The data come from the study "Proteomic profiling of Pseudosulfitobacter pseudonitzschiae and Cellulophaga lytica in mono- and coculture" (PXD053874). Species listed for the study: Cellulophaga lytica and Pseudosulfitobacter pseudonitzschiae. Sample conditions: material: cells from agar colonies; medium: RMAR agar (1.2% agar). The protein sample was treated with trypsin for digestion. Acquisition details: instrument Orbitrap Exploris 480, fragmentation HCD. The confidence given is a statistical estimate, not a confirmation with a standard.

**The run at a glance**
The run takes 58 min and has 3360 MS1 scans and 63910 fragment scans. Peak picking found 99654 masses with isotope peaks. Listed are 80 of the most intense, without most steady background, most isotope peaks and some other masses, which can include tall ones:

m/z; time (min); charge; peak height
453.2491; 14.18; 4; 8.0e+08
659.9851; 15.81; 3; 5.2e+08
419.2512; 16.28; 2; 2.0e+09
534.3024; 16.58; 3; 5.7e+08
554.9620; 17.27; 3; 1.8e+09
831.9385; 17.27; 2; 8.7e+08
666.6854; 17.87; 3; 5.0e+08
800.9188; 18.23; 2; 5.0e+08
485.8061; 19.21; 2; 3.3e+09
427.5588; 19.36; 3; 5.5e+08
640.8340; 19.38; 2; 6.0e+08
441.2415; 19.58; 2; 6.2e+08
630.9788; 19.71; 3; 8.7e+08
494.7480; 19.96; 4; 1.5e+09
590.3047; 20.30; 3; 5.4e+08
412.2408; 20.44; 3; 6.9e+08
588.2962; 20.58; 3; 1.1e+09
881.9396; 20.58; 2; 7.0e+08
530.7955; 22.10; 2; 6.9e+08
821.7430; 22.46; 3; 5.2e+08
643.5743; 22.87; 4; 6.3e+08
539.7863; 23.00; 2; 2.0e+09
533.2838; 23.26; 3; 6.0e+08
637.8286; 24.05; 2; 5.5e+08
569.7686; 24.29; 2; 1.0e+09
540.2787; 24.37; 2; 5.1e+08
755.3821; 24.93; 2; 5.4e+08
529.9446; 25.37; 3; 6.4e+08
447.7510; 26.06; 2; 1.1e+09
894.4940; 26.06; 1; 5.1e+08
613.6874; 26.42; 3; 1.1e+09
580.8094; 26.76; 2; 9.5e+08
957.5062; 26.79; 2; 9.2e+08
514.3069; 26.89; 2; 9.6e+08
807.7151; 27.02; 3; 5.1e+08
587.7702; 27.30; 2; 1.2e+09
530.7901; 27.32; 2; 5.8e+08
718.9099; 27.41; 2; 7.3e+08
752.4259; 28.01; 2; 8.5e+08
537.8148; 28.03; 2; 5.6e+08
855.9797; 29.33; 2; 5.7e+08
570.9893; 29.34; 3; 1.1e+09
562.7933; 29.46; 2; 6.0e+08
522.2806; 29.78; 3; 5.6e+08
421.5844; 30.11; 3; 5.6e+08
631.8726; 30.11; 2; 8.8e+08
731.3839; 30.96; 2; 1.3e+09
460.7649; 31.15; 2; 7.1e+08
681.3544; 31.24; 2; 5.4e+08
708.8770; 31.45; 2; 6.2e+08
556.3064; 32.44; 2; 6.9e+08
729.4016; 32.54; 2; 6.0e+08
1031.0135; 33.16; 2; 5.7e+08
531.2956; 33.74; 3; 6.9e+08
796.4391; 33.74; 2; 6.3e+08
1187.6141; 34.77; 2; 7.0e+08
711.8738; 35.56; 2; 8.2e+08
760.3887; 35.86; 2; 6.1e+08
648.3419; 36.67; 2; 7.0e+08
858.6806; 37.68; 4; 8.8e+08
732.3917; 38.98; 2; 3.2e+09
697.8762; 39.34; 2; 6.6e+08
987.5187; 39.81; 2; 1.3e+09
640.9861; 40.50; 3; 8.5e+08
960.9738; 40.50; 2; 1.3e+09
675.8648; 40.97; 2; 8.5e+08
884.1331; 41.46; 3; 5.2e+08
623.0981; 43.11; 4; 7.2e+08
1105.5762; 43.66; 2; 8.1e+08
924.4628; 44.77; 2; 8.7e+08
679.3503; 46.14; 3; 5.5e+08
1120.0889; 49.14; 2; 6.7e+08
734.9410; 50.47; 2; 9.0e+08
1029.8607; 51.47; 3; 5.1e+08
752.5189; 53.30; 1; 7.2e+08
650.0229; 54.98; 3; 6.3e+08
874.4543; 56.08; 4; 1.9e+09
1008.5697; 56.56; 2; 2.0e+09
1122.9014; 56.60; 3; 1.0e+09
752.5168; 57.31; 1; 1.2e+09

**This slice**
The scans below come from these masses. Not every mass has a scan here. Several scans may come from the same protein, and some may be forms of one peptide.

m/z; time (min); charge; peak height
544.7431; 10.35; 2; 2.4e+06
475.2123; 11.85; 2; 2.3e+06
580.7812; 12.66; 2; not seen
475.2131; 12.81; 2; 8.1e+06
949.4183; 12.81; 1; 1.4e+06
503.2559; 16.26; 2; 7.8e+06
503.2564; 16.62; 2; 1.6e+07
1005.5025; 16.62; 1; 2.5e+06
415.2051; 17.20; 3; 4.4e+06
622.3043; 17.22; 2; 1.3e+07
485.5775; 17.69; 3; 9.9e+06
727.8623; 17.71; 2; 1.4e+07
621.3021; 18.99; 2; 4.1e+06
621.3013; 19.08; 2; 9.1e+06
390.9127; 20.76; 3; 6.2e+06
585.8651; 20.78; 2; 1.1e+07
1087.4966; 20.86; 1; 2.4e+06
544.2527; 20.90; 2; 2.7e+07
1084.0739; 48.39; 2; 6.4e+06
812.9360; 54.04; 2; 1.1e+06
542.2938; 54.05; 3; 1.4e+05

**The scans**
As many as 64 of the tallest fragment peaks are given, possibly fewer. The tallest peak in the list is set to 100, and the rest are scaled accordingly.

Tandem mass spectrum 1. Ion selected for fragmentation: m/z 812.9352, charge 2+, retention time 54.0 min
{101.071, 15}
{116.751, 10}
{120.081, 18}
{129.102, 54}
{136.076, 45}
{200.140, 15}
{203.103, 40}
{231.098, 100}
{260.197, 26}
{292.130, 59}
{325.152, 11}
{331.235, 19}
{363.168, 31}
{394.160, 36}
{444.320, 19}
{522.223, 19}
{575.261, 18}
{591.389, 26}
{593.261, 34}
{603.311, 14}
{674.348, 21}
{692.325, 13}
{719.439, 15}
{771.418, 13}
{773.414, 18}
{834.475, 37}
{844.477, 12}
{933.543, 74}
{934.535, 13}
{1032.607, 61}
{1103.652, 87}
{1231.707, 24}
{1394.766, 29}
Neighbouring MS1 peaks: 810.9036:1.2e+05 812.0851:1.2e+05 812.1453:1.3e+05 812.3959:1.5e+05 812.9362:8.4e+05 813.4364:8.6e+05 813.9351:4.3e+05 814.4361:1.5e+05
Candidate sequences:
1. TEYQAVVDQFLAKL [99%]
Fragment annotation: immonium Q (101.071), immonium F (120.081), immonium Y (136.076), internal AK (200.140), a(2) (203.103), b(2) (231.098), y(2) (260.197), internal YQ (292.130), y(3) (331.235), internal YQA (363.168), b(3) (394.160), y(4) (444.320), b(4) (522.223), y(5) (591.389), b(5) (593.261), b(6) (692.325), y(6) (719.439), y(7) (834.475), y(8) (933.543), y(9) (1032.607), y(10) (1103.652), y(11) (1231.707), y(12) (1394.766)

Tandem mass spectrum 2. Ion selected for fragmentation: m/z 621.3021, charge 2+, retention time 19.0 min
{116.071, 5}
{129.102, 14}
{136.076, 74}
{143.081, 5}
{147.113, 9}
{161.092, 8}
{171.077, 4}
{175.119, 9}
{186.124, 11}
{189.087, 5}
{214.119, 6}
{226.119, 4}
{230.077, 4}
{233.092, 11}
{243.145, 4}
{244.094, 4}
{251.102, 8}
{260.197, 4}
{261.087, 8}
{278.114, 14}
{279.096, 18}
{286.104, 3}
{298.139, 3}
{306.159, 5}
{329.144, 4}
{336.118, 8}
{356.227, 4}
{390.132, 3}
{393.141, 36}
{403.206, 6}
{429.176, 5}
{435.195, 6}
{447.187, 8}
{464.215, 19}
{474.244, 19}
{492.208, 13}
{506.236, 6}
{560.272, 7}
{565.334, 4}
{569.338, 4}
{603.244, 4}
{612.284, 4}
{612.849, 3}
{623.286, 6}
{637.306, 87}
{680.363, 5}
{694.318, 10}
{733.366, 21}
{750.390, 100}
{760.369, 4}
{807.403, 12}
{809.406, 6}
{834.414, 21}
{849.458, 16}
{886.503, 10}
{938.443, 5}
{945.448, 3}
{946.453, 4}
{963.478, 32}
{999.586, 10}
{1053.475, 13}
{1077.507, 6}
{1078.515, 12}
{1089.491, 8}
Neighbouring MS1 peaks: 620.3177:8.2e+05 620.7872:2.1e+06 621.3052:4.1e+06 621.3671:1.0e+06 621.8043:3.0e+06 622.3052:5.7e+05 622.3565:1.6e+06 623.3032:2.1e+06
Candidate sequences:
1. YDNVIYANNR [99%]
Fragment annotation: immonium Y (136.076), y(1) (175.119), internal NV-CO (186.124), internal NV (214.119), internal DN (230.077), a(2) (251.102), b(2)-H2O (261.087), b(2) (279.096), internal DNV (329.144), b(3) (393.141), y(3) (403.206), a(4) (464.215), y(4) (474.244), b(4) (492.208), y(5) (637.306), y(6)-NH3 (733.366), y(6) (750.390), y(7) (849.458), y(9) (1078.515)

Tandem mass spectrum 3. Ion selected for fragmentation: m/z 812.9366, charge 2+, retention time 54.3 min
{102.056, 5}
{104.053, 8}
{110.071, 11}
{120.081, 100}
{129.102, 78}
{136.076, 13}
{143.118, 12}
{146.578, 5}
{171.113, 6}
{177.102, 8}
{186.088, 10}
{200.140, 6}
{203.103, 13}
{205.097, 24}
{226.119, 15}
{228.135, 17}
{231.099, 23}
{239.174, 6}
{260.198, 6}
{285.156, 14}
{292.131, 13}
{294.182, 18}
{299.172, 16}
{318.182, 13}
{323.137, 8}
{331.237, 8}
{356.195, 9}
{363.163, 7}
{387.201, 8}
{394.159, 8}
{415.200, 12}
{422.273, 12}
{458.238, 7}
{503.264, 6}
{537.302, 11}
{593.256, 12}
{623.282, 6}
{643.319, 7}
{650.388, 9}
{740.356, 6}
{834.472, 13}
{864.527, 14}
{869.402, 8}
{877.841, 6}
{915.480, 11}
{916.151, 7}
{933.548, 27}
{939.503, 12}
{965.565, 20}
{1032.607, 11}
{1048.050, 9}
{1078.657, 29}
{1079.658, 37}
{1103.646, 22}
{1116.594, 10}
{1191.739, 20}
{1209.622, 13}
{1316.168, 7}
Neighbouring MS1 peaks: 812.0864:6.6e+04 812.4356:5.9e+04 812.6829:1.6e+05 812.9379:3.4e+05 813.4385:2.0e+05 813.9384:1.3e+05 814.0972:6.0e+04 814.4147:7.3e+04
Same precursor as scan 1 and at about the same time. Shared peaks include that scan's b(3), b(5), y(2), y(3), y(7), y(8), y(9) and y(10).
Candidate sequences:
1. TEYQAVVDQFLAKL [99%]
Fragment annotation: immonium E (102.056), immonium F (120.081), immonium Y (136.076), a(2) (203.103), b(2) (231.099), y(2) (260.198), internal QAV (299.172), y(3) (331.237), b(3) (394.159), b(5) (593.256), y(7) (834.472), y(8) (933.548), y(9) (1032.607), y(10) (1103.646)

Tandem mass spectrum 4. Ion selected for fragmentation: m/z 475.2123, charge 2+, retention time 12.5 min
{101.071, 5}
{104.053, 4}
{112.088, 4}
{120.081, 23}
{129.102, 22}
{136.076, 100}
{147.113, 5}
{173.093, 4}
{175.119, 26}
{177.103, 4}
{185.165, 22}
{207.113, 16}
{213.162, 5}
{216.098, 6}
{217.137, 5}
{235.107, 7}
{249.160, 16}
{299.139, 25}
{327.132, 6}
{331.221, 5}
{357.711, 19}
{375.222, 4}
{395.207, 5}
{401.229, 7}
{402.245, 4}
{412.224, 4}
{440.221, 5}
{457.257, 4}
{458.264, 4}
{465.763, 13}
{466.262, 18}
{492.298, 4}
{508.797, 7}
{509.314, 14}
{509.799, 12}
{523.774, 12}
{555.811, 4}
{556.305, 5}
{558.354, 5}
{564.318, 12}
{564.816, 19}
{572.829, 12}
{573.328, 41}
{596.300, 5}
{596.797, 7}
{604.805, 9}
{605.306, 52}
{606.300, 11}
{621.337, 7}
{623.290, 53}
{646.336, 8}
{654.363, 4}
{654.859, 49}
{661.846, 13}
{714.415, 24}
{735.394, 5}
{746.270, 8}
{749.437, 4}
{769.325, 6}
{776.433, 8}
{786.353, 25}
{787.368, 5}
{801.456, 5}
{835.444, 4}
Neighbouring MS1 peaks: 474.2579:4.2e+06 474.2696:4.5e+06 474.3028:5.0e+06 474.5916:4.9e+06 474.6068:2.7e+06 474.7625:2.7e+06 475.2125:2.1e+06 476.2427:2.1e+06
Candidate sequences:
1. YYNNYGR [95%]
Fragment annotation: immonium R-NH3 (112.088), immonium Y (136.076), y(1) (175.119), a(2) (299.139), b(2) (327.132), y(3) (395.207), y(5) (623.290), y(6)-NH3 (769.325), y(6) (786.353)

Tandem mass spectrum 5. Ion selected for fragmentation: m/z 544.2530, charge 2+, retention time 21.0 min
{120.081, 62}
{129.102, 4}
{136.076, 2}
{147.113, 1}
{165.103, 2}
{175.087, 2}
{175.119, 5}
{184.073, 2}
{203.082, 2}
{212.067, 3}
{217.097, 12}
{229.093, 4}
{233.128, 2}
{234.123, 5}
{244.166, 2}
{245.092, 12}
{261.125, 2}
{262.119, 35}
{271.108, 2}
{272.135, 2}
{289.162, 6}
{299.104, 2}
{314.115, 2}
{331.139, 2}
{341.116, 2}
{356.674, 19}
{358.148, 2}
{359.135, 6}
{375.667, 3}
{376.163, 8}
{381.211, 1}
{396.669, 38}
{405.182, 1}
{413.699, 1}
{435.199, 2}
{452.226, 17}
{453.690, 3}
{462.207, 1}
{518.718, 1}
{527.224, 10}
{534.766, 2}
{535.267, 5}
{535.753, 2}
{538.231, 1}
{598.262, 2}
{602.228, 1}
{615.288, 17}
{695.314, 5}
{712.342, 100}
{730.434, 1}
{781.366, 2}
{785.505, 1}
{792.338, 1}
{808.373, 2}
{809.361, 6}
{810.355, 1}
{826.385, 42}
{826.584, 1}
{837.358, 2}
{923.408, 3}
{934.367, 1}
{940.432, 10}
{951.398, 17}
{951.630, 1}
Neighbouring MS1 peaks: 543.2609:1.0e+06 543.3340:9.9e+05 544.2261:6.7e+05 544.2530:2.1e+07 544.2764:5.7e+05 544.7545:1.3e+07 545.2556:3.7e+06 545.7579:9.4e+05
Candidate sequences:
1. FNNPYYNR [99%]
Fragment annotation: immonium F (120.081), immonium Y (136.076), y(1) (175.119), internal NN (229.093), internal PY-CO (233.128), a(2) (234.123), b(2)-NH3 (245.092), internal PY (261.125), b(2) (262.119), y(2)-NH3 (272.135), y(2) (289.162), y(5) 2+ (356.674), b(3)-H2O (358.148), b(3)-NH3 (359.135), b(3) (376.163), y(6)-NH3 2+ (405.182), y(6) 2+ (413.699), y(3)-NH3 (435.199), y(3) (452.226), y(7)-NH3 2+ (462.207), internal NPYY (538.231), y(4)-NH3 (598.262), y(4) (615.288), y(5)-NH3 (695.314), y(5) (712.342), y(6)-NH3 (809.361), y(6) (826.385), y(7)-NH3 (923.408), y(7) (940.432)

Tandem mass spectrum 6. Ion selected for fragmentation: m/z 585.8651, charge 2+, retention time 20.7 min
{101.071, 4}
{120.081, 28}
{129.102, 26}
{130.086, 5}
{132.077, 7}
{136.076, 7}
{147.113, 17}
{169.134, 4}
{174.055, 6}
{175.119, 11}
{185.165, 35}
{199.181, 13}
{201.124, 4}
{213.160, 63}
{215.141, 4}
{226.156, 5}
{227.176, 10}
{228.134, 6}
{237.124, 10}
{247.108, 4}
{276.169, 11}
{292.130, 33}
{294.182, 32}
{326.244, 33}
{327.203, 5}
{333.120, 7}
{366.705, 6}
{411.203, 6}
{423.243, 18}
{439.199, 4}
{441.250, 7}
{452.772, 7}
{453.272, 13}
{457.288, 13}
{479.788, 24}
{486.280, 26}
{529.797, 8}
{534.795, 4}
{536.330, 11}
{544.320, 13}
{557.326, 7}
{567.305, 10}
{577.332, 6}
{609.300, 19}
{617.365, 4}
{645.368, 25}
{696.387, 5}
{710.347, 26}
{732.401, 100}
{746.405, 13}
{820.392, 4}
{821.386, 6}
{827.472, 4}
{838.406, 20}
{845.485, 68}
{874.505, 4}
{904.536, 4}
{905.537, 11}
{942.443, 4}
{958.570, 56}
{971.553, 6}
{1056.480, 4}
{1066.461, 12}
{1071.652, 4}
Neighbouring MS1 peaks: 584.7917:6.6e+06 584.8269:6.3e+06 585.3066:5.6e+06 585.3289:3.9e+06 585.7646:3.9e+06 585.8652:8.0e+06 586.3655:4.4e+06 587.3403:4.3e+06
Candidate sequences:
1. VLLLSTSPGKR [99%]
Fragment annotation: y(1) (175.119), a(2) (185.165), internal LL-CO (199.181), internal LS (201.124), b(2) (213.160), internal LL (227.176), b(3) (326.244), y(7) 2+ (366.705), y(8) 2+ (423.243), y(4) (457.288), y(9) 2+ (479.788), y(10) 2+ (536.330), y(5) (544.320), y(6) (645.368), y(7) (732.401), y(8)-H2O (827.472), y(8) (845.485), y(9) (958.570), y(10) (1071.652)

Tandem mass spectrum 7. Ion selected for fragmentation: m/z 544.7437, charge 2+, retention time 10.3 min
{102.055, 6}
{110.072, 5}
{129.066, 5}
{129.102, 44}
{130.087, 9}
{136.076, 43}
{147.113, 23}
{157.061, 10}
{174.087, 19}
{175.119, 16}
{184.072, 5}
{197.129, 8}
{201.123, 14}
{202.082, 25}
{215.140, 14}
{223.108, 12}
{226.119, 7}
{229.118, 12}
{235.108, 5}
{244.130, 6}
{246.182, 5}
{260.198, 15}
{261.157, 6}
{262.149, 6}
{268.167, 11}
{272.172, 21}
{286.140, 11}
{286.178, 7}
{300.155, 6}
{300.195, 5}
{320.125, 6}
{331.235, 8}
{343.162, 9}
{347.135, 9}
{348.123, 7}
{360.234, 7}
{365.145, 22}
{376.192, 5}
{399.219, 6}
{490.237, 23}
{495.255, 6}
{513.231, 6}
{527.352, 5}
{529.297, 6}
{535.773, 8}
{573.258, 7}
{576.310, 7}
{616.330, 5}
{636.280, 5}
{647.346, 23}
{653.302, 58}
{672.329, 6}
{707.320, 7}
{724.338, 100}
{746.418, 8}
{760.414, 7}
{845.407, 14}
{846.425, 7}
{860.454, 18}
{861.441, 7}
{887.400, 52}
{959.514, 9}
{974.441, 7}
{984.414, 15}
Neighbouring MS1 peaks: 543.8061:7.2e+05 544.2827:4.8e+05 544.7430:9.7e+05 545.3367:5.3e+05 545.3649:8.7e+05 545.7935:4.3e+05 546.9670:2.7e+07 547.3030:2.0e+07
Candidate sequences:
1. NSYAYNNSR [99%]
Fragment annotation: immonium Y (136.076), a(2) (174.087), y(1) (175.119), b(2)-H2O (184.072), b(2) (202.082), internal YA (235.108), y(2) (262.149), b(3)-H2O (347.135), b(3)-NH3 (348.123), b(3) (365.145), y(3) (376.192), y(4) (490.237), y(5)-NH3 (636.280), y(5) (653.302), y(6) (724.338), y(7) (887.400), y(8) (974.441)

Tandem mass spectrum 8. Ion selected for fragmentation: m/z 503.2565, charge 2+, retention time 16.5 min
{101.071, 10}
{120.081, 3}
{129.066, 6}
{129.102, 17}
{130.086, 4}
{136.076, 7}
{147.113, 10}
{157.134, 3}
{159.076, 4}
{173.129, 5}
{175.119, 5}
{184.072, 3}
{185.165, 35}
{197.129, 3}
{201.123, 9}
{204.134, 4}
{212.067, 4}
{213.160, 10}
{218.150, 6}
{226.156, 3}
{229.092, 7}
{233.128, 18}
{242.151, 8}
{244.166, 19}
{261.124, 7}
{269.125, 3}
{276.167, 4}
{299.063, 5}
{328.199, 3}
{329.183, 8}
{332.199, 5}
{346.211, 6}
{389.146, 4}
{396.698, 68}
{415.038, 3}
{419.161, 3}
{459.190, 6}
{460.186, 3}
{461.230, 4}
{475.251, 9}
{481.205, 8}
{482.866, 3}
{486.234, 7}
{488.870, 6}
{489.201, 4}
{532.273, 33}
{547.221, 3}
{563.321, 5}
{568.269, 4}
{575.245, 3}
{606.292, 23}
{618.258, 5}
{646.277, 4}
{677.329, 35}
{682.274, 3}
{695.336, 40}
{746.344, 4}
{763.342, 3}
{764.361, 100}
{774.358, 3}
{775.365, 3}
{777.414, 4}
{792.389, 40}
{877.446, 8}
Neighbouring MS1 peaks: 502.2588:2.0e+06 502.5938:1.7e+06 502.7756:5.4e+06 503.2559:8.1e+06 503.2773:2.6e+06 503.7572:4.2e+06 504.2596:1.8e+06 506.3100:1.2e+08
Candidate sequences:
1. GAISAMEQAK [99%]
Fragment annotation: a(2) (101.071), b(2) (129.066), y(1)-H2O (129.102), y(1)-NH3 (130.086), y(1) (147.113), y(2)-NH3 (201.123), y(2) (218.150), b(3) (242.151), y(3)-H2O (328.199), b(4) (329.183), y(3) (346.211), internal MEQ (389.146), internal SAME (419.161), internal AMEQ (460.186), y(4) (475.251), y(5) (606.292), y(6) (677.329), y(7)-H2O (746.344), y(7) (764.361), y(8) (877.446)

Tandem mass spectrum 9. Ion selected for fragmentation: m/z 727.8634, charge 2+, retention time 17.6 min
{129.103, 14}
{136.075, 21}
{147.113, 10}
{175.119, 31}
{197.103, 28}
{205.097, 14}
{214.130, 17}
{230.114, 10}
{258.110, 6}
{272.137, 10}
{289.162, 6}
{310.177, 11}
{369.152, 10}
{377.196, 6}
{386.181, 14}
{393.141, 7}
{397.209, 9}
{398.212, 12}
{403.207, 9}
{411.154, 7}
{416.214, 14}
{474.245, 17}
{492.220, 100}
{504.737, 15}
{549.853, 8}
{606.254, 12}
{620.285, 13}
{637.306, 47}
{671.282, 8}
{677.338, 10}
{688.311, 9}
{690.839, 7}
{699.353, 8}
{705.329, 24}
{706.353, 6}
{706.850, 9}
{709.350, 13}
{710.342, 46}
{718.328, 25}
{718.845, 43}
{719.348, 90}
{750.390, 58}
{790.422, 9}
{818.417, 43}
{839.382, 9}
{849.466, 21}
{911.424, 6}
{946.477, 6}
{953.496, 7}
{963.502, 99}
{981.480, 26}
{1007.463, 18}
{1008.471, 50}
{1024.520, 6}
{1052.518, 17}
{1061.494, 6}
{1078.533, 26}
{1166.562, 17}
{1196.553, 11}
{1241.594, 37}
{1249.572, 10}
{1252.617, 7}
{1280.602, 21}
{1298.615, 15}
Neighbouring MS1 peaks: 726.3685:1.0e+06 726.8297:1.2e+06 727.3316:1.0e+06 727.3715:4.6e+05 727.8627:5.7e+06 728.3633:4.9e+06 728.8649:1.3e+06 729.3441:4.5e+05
Compared with scan 2, the neutral mass is about 213.12 Da heavier. Recurring here: that scan's y(1), y(3), y(4), y(5), y(6), y(7) and y(9). Shifted by that mass: that scan's b(2) to 492.220 (b(4) here), b(4) to 705.329 (b(6) here).
Candidate sequences:
1. GRYDNVIYANNR [99%]
Fragment annotation: immonium Y (136.075), y(1) (175.119), b(2)-NH3 (197.103), b(2) (214.130), y(2)-NH3 (272.137), y(2) (289.162), b(3) (377.196), y(3)-NH3 (386.181), internal YDN (393.141), y(3) (403.207), y(4) (474.245), b(4) (492.220), y(5)-NH3 (620.285), y(5) (637.306), a(6) (677.338), b(6)-NH3 (688.311), y(11)-NH3 2+ (690.839), y(11) 2+ (699.353), b(6) (705.329), precursor-NH3 2+ (719.348), y(6) (750.390), a(7) (790.422), b(7) (818.417), y(7) (849.466), y(8)-NH3 (946.477), y(8) (963.502), b(8) (981.480), a(9) (1024.520), b(9) (1052.518), y(9)-NH3 (1061.494), y(9) (1078.533), b(10) (1166.562), y(10) (1241.594), a(11) (1252.617), b(11) (1280.602)

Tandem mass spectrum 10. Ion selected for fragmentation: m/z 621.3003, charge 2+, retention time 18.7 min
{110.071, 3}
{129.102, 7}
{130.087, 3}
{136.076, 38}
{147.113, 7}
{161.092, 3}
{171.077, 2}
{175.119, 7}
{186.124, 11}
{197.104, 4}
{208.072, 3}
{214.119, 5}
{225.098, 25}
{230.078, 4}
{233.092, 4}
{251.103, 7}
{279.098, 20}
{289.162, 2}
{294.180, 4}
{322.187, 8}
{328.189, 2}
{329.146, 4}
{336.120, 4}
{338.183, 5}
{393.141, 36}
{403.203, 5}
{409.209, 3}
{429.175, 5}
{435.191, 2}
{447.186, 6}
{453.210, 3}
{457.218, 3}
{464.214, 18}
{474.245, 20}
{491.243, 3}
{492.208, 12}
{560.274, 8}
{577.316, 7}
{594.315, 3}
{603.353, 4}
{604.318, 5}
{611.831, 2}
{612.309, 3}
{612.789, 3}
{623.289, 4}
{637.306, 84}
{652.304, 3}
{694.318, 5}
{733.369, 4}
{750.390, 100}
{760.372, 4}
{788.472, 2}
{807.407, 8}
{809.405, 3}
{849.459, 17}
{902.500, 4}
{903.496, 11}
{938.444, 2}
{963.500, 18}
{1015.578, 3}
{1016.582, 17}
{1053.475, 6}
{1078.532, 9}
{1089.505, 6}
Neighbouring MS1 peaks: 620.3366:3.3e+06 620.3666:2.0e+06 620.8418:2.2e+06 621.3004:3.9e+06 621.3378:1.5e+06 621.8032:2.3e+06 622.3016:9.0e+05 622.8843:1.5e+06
Same precursor as scan 2 and at about the same time. Recurring here: that scan's b(4), y(1), y(3), y(4), y(5), y(6), y(7) and y(9).
Candidate sequences:
1. YDNVIYANNR [99%]
Fragment annotation: immonium Y (136.076), y(1) (175.119), internal NV-CO (186.124), internal NV (214.119), internal DN (230.078), a(2) (251.103), b(2) (279.098), y(2) (289.162), internal DNV (329.146), b(3) (393.141), y(3) (403.203), y(4)-NH3 (457.218), a(4) (464.214), y(4) (474.245), b(4) (492.208), precursor-NH3 2+ (612.789), y(5) (637.306), y(6)-NH3 (733.369), y(6) (750.390), y(7) (849.459), y(8) (963.500), y(9) (1078.532)
Probable second peptide in the scan: SHLDAQLNTLK (2+), giving y(1) (147.113), b(2) (225.098), b(3) (338.183), b(4) (453.210), b(6) (652.304), y(8) (902.500), y(9) (1015.578)

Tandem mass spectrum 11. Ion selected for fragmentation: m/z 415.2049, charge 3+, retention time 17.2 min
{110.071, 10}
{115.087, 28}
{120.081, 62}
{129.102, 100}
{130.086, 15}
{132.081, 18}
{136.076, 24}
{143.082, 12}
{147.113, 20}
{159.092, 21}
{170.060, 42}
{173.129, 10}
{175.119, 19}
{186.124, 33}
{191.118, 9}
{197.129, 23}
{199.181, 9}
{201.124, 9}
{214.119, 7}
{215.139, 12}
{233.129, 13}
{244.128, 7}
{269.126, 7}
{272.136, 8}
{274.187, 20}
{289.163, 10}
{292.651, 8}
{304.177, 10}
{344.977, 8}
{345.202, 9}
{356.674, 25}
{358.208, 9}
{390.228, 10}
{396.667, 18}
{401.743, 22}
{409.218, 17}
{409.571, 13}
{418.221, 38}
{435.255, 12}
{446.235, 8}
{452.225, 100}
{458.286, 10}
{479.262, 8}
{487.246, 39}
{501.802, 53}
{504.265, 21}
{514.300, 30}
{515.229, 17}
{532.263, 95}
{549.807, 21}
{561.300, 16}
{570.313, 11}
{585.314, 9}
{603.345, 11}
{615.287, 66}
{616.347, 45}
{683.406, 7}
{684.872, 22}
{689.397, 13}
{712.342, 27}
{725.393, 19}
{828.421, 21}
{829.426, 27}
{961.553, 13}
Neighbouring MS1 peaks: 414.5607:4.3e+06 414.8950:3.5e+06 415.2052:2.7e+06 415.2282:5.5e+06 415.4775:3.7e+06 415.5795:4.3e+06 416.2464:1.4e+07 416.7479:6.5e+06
Relative to scan 5, the neutral mass is about 156.10 Da heavier. Shared peaks include scan 5's y(1), y(2), y(3), y(4), y(5) and y(5) 2+. Moved by the same mass: scan 5's b(2) to 418.221 (b(3) here), b(3) to 532.263 (b(4) here).
Candidate sequences:
1. RFNNPYYNR [99%]
Fragment annotation: immonium F (120.081), immonium Y (136.076), y(1) (175.119), y(2)-NH3 (272.136), y(2) (289.163), b(2) (304.177), y(5) 2+ (356.674), a(3) (390.228), b(3) (418.221), y(3) (452.225), a(4) (504.265), b(4) (532.263), y(4) (615.287), y(5) (712.342)

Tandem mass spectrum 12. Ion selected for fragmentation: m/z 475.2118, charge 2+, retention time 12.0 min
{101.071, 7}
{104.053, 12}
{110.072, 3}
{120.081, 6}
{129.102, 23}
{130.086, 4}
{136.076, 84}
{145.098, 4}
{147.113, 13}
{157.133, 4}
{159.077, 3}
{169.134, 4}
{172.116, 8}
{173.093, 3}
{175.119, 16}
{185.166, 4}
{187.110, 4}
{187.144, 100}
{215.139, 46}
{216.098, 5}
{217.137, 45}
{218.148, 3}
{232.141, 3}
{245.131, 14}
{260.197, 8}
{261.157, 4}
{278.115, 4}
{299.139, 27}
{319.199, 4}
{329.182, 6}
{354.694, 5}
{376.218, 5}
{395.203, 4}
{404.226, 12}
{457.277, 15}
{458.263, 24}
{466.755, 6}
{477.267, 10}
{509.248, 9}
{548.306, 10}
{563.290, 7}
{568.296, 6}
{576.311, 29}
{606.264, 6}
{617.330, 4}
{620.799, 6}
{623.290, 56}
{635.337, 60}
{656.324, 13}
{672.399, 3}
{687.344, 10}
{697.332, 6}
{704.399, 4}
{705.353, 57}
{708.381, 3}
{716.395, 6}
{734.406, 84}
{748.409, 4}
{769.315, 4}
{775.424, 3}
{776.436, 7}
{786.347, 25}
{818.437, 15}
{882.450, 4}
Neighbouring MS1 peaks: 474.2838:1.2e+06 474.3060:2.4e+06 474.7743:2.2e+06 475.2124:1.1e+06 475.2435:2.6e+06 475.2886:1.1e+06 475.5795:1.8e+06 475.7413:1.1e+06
The same precursor as scan 4. Shared peaks include scan 4's y(1), y(3), y(5) and y(6).
Candidate sequences:
1. YYNNYGR [99%]
Fragment annotation: immonium Y (136.076), y(1) (175.119), y(2) (232.141), a(2) (299.139), y(3) (395.203), y(4) (509.248), y(5)-NH3 (606.264), y(5) (623.290), y(6) (786.347)
Probable second peptide in the scan: MLETAGATR (2+), giving b(2) (245.131), y(4) (404.226), y(6) (576.311), y(7) (705.353), y(8) (818.437)

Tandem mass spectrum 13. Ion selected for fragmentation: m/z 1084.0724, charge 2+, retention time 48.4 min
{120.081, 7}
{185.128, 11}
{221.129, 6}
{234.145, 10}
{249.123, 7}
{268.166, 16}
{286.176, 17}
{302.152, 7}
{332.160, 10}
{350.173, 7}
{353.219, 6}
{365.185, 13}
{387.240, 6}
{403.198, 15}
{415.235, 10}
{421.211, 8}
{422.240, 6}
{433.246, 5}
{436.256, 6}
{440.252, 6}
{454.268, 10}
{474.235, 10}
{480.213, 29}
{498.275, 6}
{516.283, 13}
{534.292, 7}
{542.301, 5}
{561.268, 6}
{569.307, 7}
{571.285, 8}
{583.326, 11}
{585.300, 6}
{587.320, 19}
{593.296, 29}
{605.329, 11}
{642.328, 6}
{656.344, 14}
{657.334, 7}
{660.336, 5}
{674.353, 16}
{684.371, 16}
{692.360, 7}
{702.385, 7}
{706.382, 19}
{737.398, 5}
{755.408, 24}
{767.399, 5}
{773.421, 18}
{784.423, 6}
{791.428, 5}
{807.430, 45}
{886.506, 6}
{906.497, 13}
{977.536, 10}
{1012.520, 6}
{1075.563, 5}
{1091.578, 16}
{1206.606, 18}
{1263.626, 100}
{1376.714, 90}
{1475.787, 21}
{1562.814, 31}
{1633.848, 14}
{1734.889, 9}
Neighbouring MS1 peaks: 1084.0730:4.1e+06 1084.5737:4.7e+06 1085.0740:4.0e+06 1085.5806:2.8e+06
Candidate sequences:
1. LATFTASVLGDNAVTLLDMSK [99%]
Fragment annotation: immonium F (120.081), b(2) (185.128), internal TF-CO (221.129), y(2) (234.145), internal TF (249.123), b(3)-H2O (268.166), b(3) (286.176), internal TFT-H2O (332.160), internal TFT (350.173), y(3) (365.185), b(4)-H2O (415.235), internal ATFT (421.211), b(4) (433.246), y(4) (480.213), b(5)-H2O (516.283), b(5) (534.292), b(6)-H2O (587.320), y(5) (593.296), b(6) (605.329), b(7)-H2O (674.353), b(7) (692.360), y(6) (706.382), b(8)-H2O (773.421), b(8) (791.428), y(7) (807.430), b(9)-H2O (886.506), y(8) (906.497), y(9) (977.536), precursor-NH3 2+ (1075.563), y(10) (1091.578), y(11) (1206.606), y(12) (1263.626), y(13) (1376.714), y(14) (1475.787), y(15) (1562.814), y(16) (1633.848), y(17) (1734.889)

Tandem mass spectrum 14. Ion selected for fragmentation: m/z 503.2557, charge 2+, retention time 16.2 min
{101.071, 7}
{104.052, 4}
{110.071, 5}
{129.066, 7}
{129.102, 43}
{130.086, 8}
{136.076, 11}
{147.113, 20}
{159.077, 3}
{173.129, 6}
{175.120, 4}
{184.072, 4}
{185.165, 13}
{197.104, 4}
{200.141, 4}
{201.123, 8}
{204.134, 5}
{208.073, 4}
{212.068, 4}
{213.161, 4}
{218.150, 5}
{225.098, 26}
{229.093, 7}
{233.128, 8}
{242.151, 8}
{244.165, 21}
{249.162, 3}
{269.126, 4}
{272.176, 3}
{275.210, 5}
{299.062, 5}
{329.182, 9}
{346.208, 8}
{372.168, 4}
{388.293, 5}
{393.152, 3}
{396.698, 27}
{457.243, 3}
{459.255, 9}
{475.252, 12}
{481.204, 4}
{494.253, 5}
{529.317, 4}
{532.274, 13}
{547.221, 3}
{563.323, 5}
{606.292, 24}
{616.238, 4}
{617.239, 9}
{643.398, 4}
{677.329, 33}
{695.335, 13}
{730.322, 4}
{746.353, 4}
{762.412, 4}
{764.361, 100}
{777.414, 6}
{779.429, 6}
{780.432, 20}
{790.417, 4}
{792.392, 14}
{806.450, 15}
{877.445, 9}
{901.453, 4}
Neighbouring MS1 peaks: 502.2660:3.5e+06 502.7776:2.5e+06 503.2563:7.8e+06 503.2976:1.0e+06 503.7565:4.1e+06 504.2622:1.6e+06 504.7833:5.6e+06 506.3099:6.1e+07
The same precursor as scan 8 and at about the same time. The peaks in common include scan 8's y(1), y(2), y(3), y(4), y(5), y(6), y(7) and y(8).
Candidate sequences:
1. GAISAMEQAK [99%]
Fragment annotation: a(2) (101.071), immonium M (104.052), b(2) (129.066), y(1)-H2O (129.102), y(1)-NH3 (130.086), y(1) (147.113), internal SA (159.077), y(2)-H2O (200.141), y(2)-NH3 (201.123), y(2) (218.150), b(3) (242.151), b(4) (329.182), y(3) (346.208), y(4)-H2O (457.243), y(4) (475.252), precursor-H2O 2+ (494.253), y(5) (606.292), y(6) (677.329), y(7)-H2O (746.353), y(7) (764.361), y(8) (877.445)

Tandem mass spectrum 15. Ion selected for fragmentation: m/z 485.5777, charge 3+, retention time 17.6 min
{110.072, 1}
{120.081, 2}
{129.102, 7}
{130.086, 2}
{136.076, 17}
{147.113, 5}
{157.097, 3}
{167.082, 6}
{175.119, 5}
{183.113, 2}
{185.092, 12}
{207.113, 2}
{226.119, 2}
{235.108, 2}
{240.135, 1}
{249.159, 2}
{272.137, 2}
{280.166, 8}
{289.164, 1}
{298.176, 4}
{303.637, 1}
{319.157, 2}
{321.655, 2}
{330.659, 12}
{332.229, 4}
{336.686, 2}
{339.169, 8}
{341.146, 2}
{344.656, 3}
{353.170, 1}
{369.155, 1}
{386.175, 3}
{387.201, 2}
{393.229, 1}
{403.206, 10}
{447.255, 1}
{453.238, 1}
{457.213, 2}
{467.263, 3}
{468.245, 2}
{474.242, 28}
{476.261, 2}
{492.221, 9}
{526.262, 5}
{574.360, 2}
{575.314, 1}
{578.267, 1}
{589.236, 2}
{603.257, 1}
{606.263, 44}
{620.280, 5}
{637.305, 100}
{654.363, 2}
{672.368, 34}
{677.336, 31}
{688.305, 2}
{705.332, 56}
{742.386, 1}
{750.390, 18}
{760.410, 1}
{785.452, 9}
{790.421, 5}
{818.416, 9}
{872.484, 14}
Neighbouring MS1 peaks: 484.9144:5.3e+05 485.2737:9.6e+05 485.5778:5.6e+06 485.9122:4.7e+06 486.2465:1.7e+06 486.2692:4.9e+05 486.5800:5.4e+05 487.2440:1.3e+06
Same neutral mass as scan 9, at another charge and at about the same time. Recurring here: scan 9's b(6), b(7), y(1), y(2), y(3), y(4), y(5) and y(6).
Candidate sequences:
1. GRYDNVIYANNR [99%]
Fragment annotation: immonium Y (136.076), y(1) (175.119), internal YA-CO (207.113), internal YA (235.108), y(2)-NH3 (272.137), y(2) (289.164), b(5) 2+ (303.637), y(5) 2+ (319.157), b(6)-NH3 2+ (344.656), b(6) 2+ (353.170), y(3)-NH3 (386.175), y(3) (403.206), y(4)-NH3 (457.213), y(4) (474.242), b(4) (492.221), a(5) (578.267), b(5)-NH3 (589.236), b(5) (606.263), y(5)-NH3 (620.280), y(5) (637.305), a(6) (677.336), b(6)-NH3 (688.305), b(6) (705.332), y(6) (750.390), a(7) (790.421), b(7) (818.416)

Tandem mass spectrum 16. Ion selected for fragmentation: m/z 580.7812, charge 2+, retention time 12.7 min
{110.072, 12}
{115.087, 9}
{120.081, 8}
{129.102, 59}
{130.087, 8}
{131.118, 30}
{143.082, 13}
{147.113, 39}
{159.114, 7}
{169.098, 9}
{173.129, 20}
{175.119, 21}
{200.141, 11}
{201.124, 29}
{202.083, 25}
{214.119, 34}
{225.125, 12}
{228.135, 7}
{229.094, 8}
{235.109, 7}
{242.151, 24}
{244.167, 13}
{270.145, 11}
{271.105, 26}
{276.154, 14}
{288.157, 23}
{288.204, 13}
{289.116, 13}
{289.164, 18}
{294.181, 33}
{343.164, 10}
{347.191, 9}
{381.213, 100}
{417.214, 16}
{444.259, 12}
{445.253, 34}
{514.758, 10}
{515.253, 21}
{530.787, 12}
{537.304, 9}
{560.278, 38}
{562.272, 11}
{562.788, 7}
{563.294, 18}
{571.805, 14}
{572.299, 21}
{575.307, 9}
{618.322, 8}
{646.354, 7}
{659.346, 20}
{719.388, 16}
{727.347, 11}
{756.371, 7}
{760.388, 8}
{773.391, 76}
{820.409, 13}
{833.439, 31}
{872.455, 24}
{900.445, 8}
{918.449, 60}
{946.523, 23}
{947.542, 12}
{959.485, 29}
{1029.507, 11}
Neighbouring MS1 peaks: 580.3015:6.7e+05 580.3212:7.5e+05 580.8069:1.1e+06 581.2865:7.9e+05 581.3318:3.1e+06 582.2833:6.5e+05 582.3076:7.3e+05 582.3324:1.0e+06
Candidate sequences:
1. SNSVNVDGVNR [90%]
Fragment annotation: y(1) (175.119), b(2) (202.083), b(3)-H2O (271.105), b(3) (289.116), y(2) (289.164), y(4) (445.253), y(5) (560.278), y(6) (659.346), y(7)-NH3 (756.371), y(7) (773.391), y(8) (872.455), y(9) (959.485)

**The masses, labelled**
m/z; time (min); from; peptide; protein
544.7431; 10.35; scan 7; NSYAYNNSR; Prolyl-tRNA synthetase (F0RGD5)
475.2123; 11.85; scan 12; YYNNYGR; Prolyl-tRNA synthetase (F0RGD5)
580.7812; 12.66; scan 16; SNSVNVDGVNR; Prolyl-tRNA synthetase (F0RGD5)
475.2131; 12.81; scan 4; YYNNYGR; Prolyl-tRNA synthetase (F0RGD5)
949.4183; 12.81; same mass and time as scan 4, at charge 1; YYNNYGR; Prolyl-tRNA synthetase (F0RGD5)
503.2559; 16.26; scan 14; GAISAMEQAK; NADPH-dependent FMN reductase (F0RCV4)
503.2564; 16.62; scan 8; GAISAMEQAK; NADPH-dependent FMN reductase (F0RCV4)
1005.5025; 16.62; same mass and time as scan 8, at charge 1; GAISAMEQAK; NADPH-dependent FMN reductase (F0RCV4)
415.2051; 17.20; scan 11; RFNNPYYNR; Prolyl-tRNA synthetase (F0RGD5)
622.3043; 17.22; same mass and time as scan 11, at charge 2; RFNNPYYNR; Prolyl-tRNA synthetase (F0RGD5)
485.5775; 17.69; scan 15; GRYDNVIYANNR; Prolyl-tRNA synthetase (F0RGD5)
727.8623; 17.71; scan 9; GRYDNVIYANNR; Prolyl-tRNA synthetase (F0RGD5)
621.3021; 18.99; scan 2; YDNVIYANNR; Prolyl-tRNA synthetase (F0RGD5)
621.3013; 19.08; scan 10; YDNVIYANNR; Prolyl-tRNA synthetase (F0RGD5)
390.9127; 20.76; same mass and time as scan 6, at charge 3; VLLLSTSPGKR; NADPH-dependent FMN reductase (F0RCV4)
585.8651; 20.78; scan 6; VLLLSTSPGKR; NADPH-dependent FMN reductase (F0RCV4)
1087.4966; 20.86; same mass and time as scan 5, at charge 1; FNNPYYNR; Prolyl-tRNA synthetase (F0RGD5)
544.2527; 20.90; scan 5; FNNPYYNR; Prolyl-tRNA synthetase (F0RGD5)
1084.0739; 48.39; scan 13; LATFTASVLGDNAVTLLDMSK; NADPH-dependent FMN reductase (F0RCV4)
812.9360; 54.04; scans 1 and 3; TEYQAVVDQFLAKL; NADPH-dependent FMN reductase (F0RCV4)
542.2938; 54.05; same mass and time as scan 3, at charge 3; TEYQAVVDQFLAKL; NADPH-dependent FMN reductase (F0RCV4)

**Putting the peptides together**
- Scans 1, 3, 6, 8, 13 and 14: 4 peptides of NADPH-dependent FMN reductase (Celly_3019, F0RCV4). These scans cover residues 20-40, 108-128 and 163-176 of its 176 residues.
- Scans 2, 4, 5, 7, 9, 10, 11, 12, 15 and 16: 7 peptides of Prolyl-tRNA synthetase (Celly_2306, F0RGD5). These scans cover residues 94-118, 120-131 and 170-180 of its 305 residues.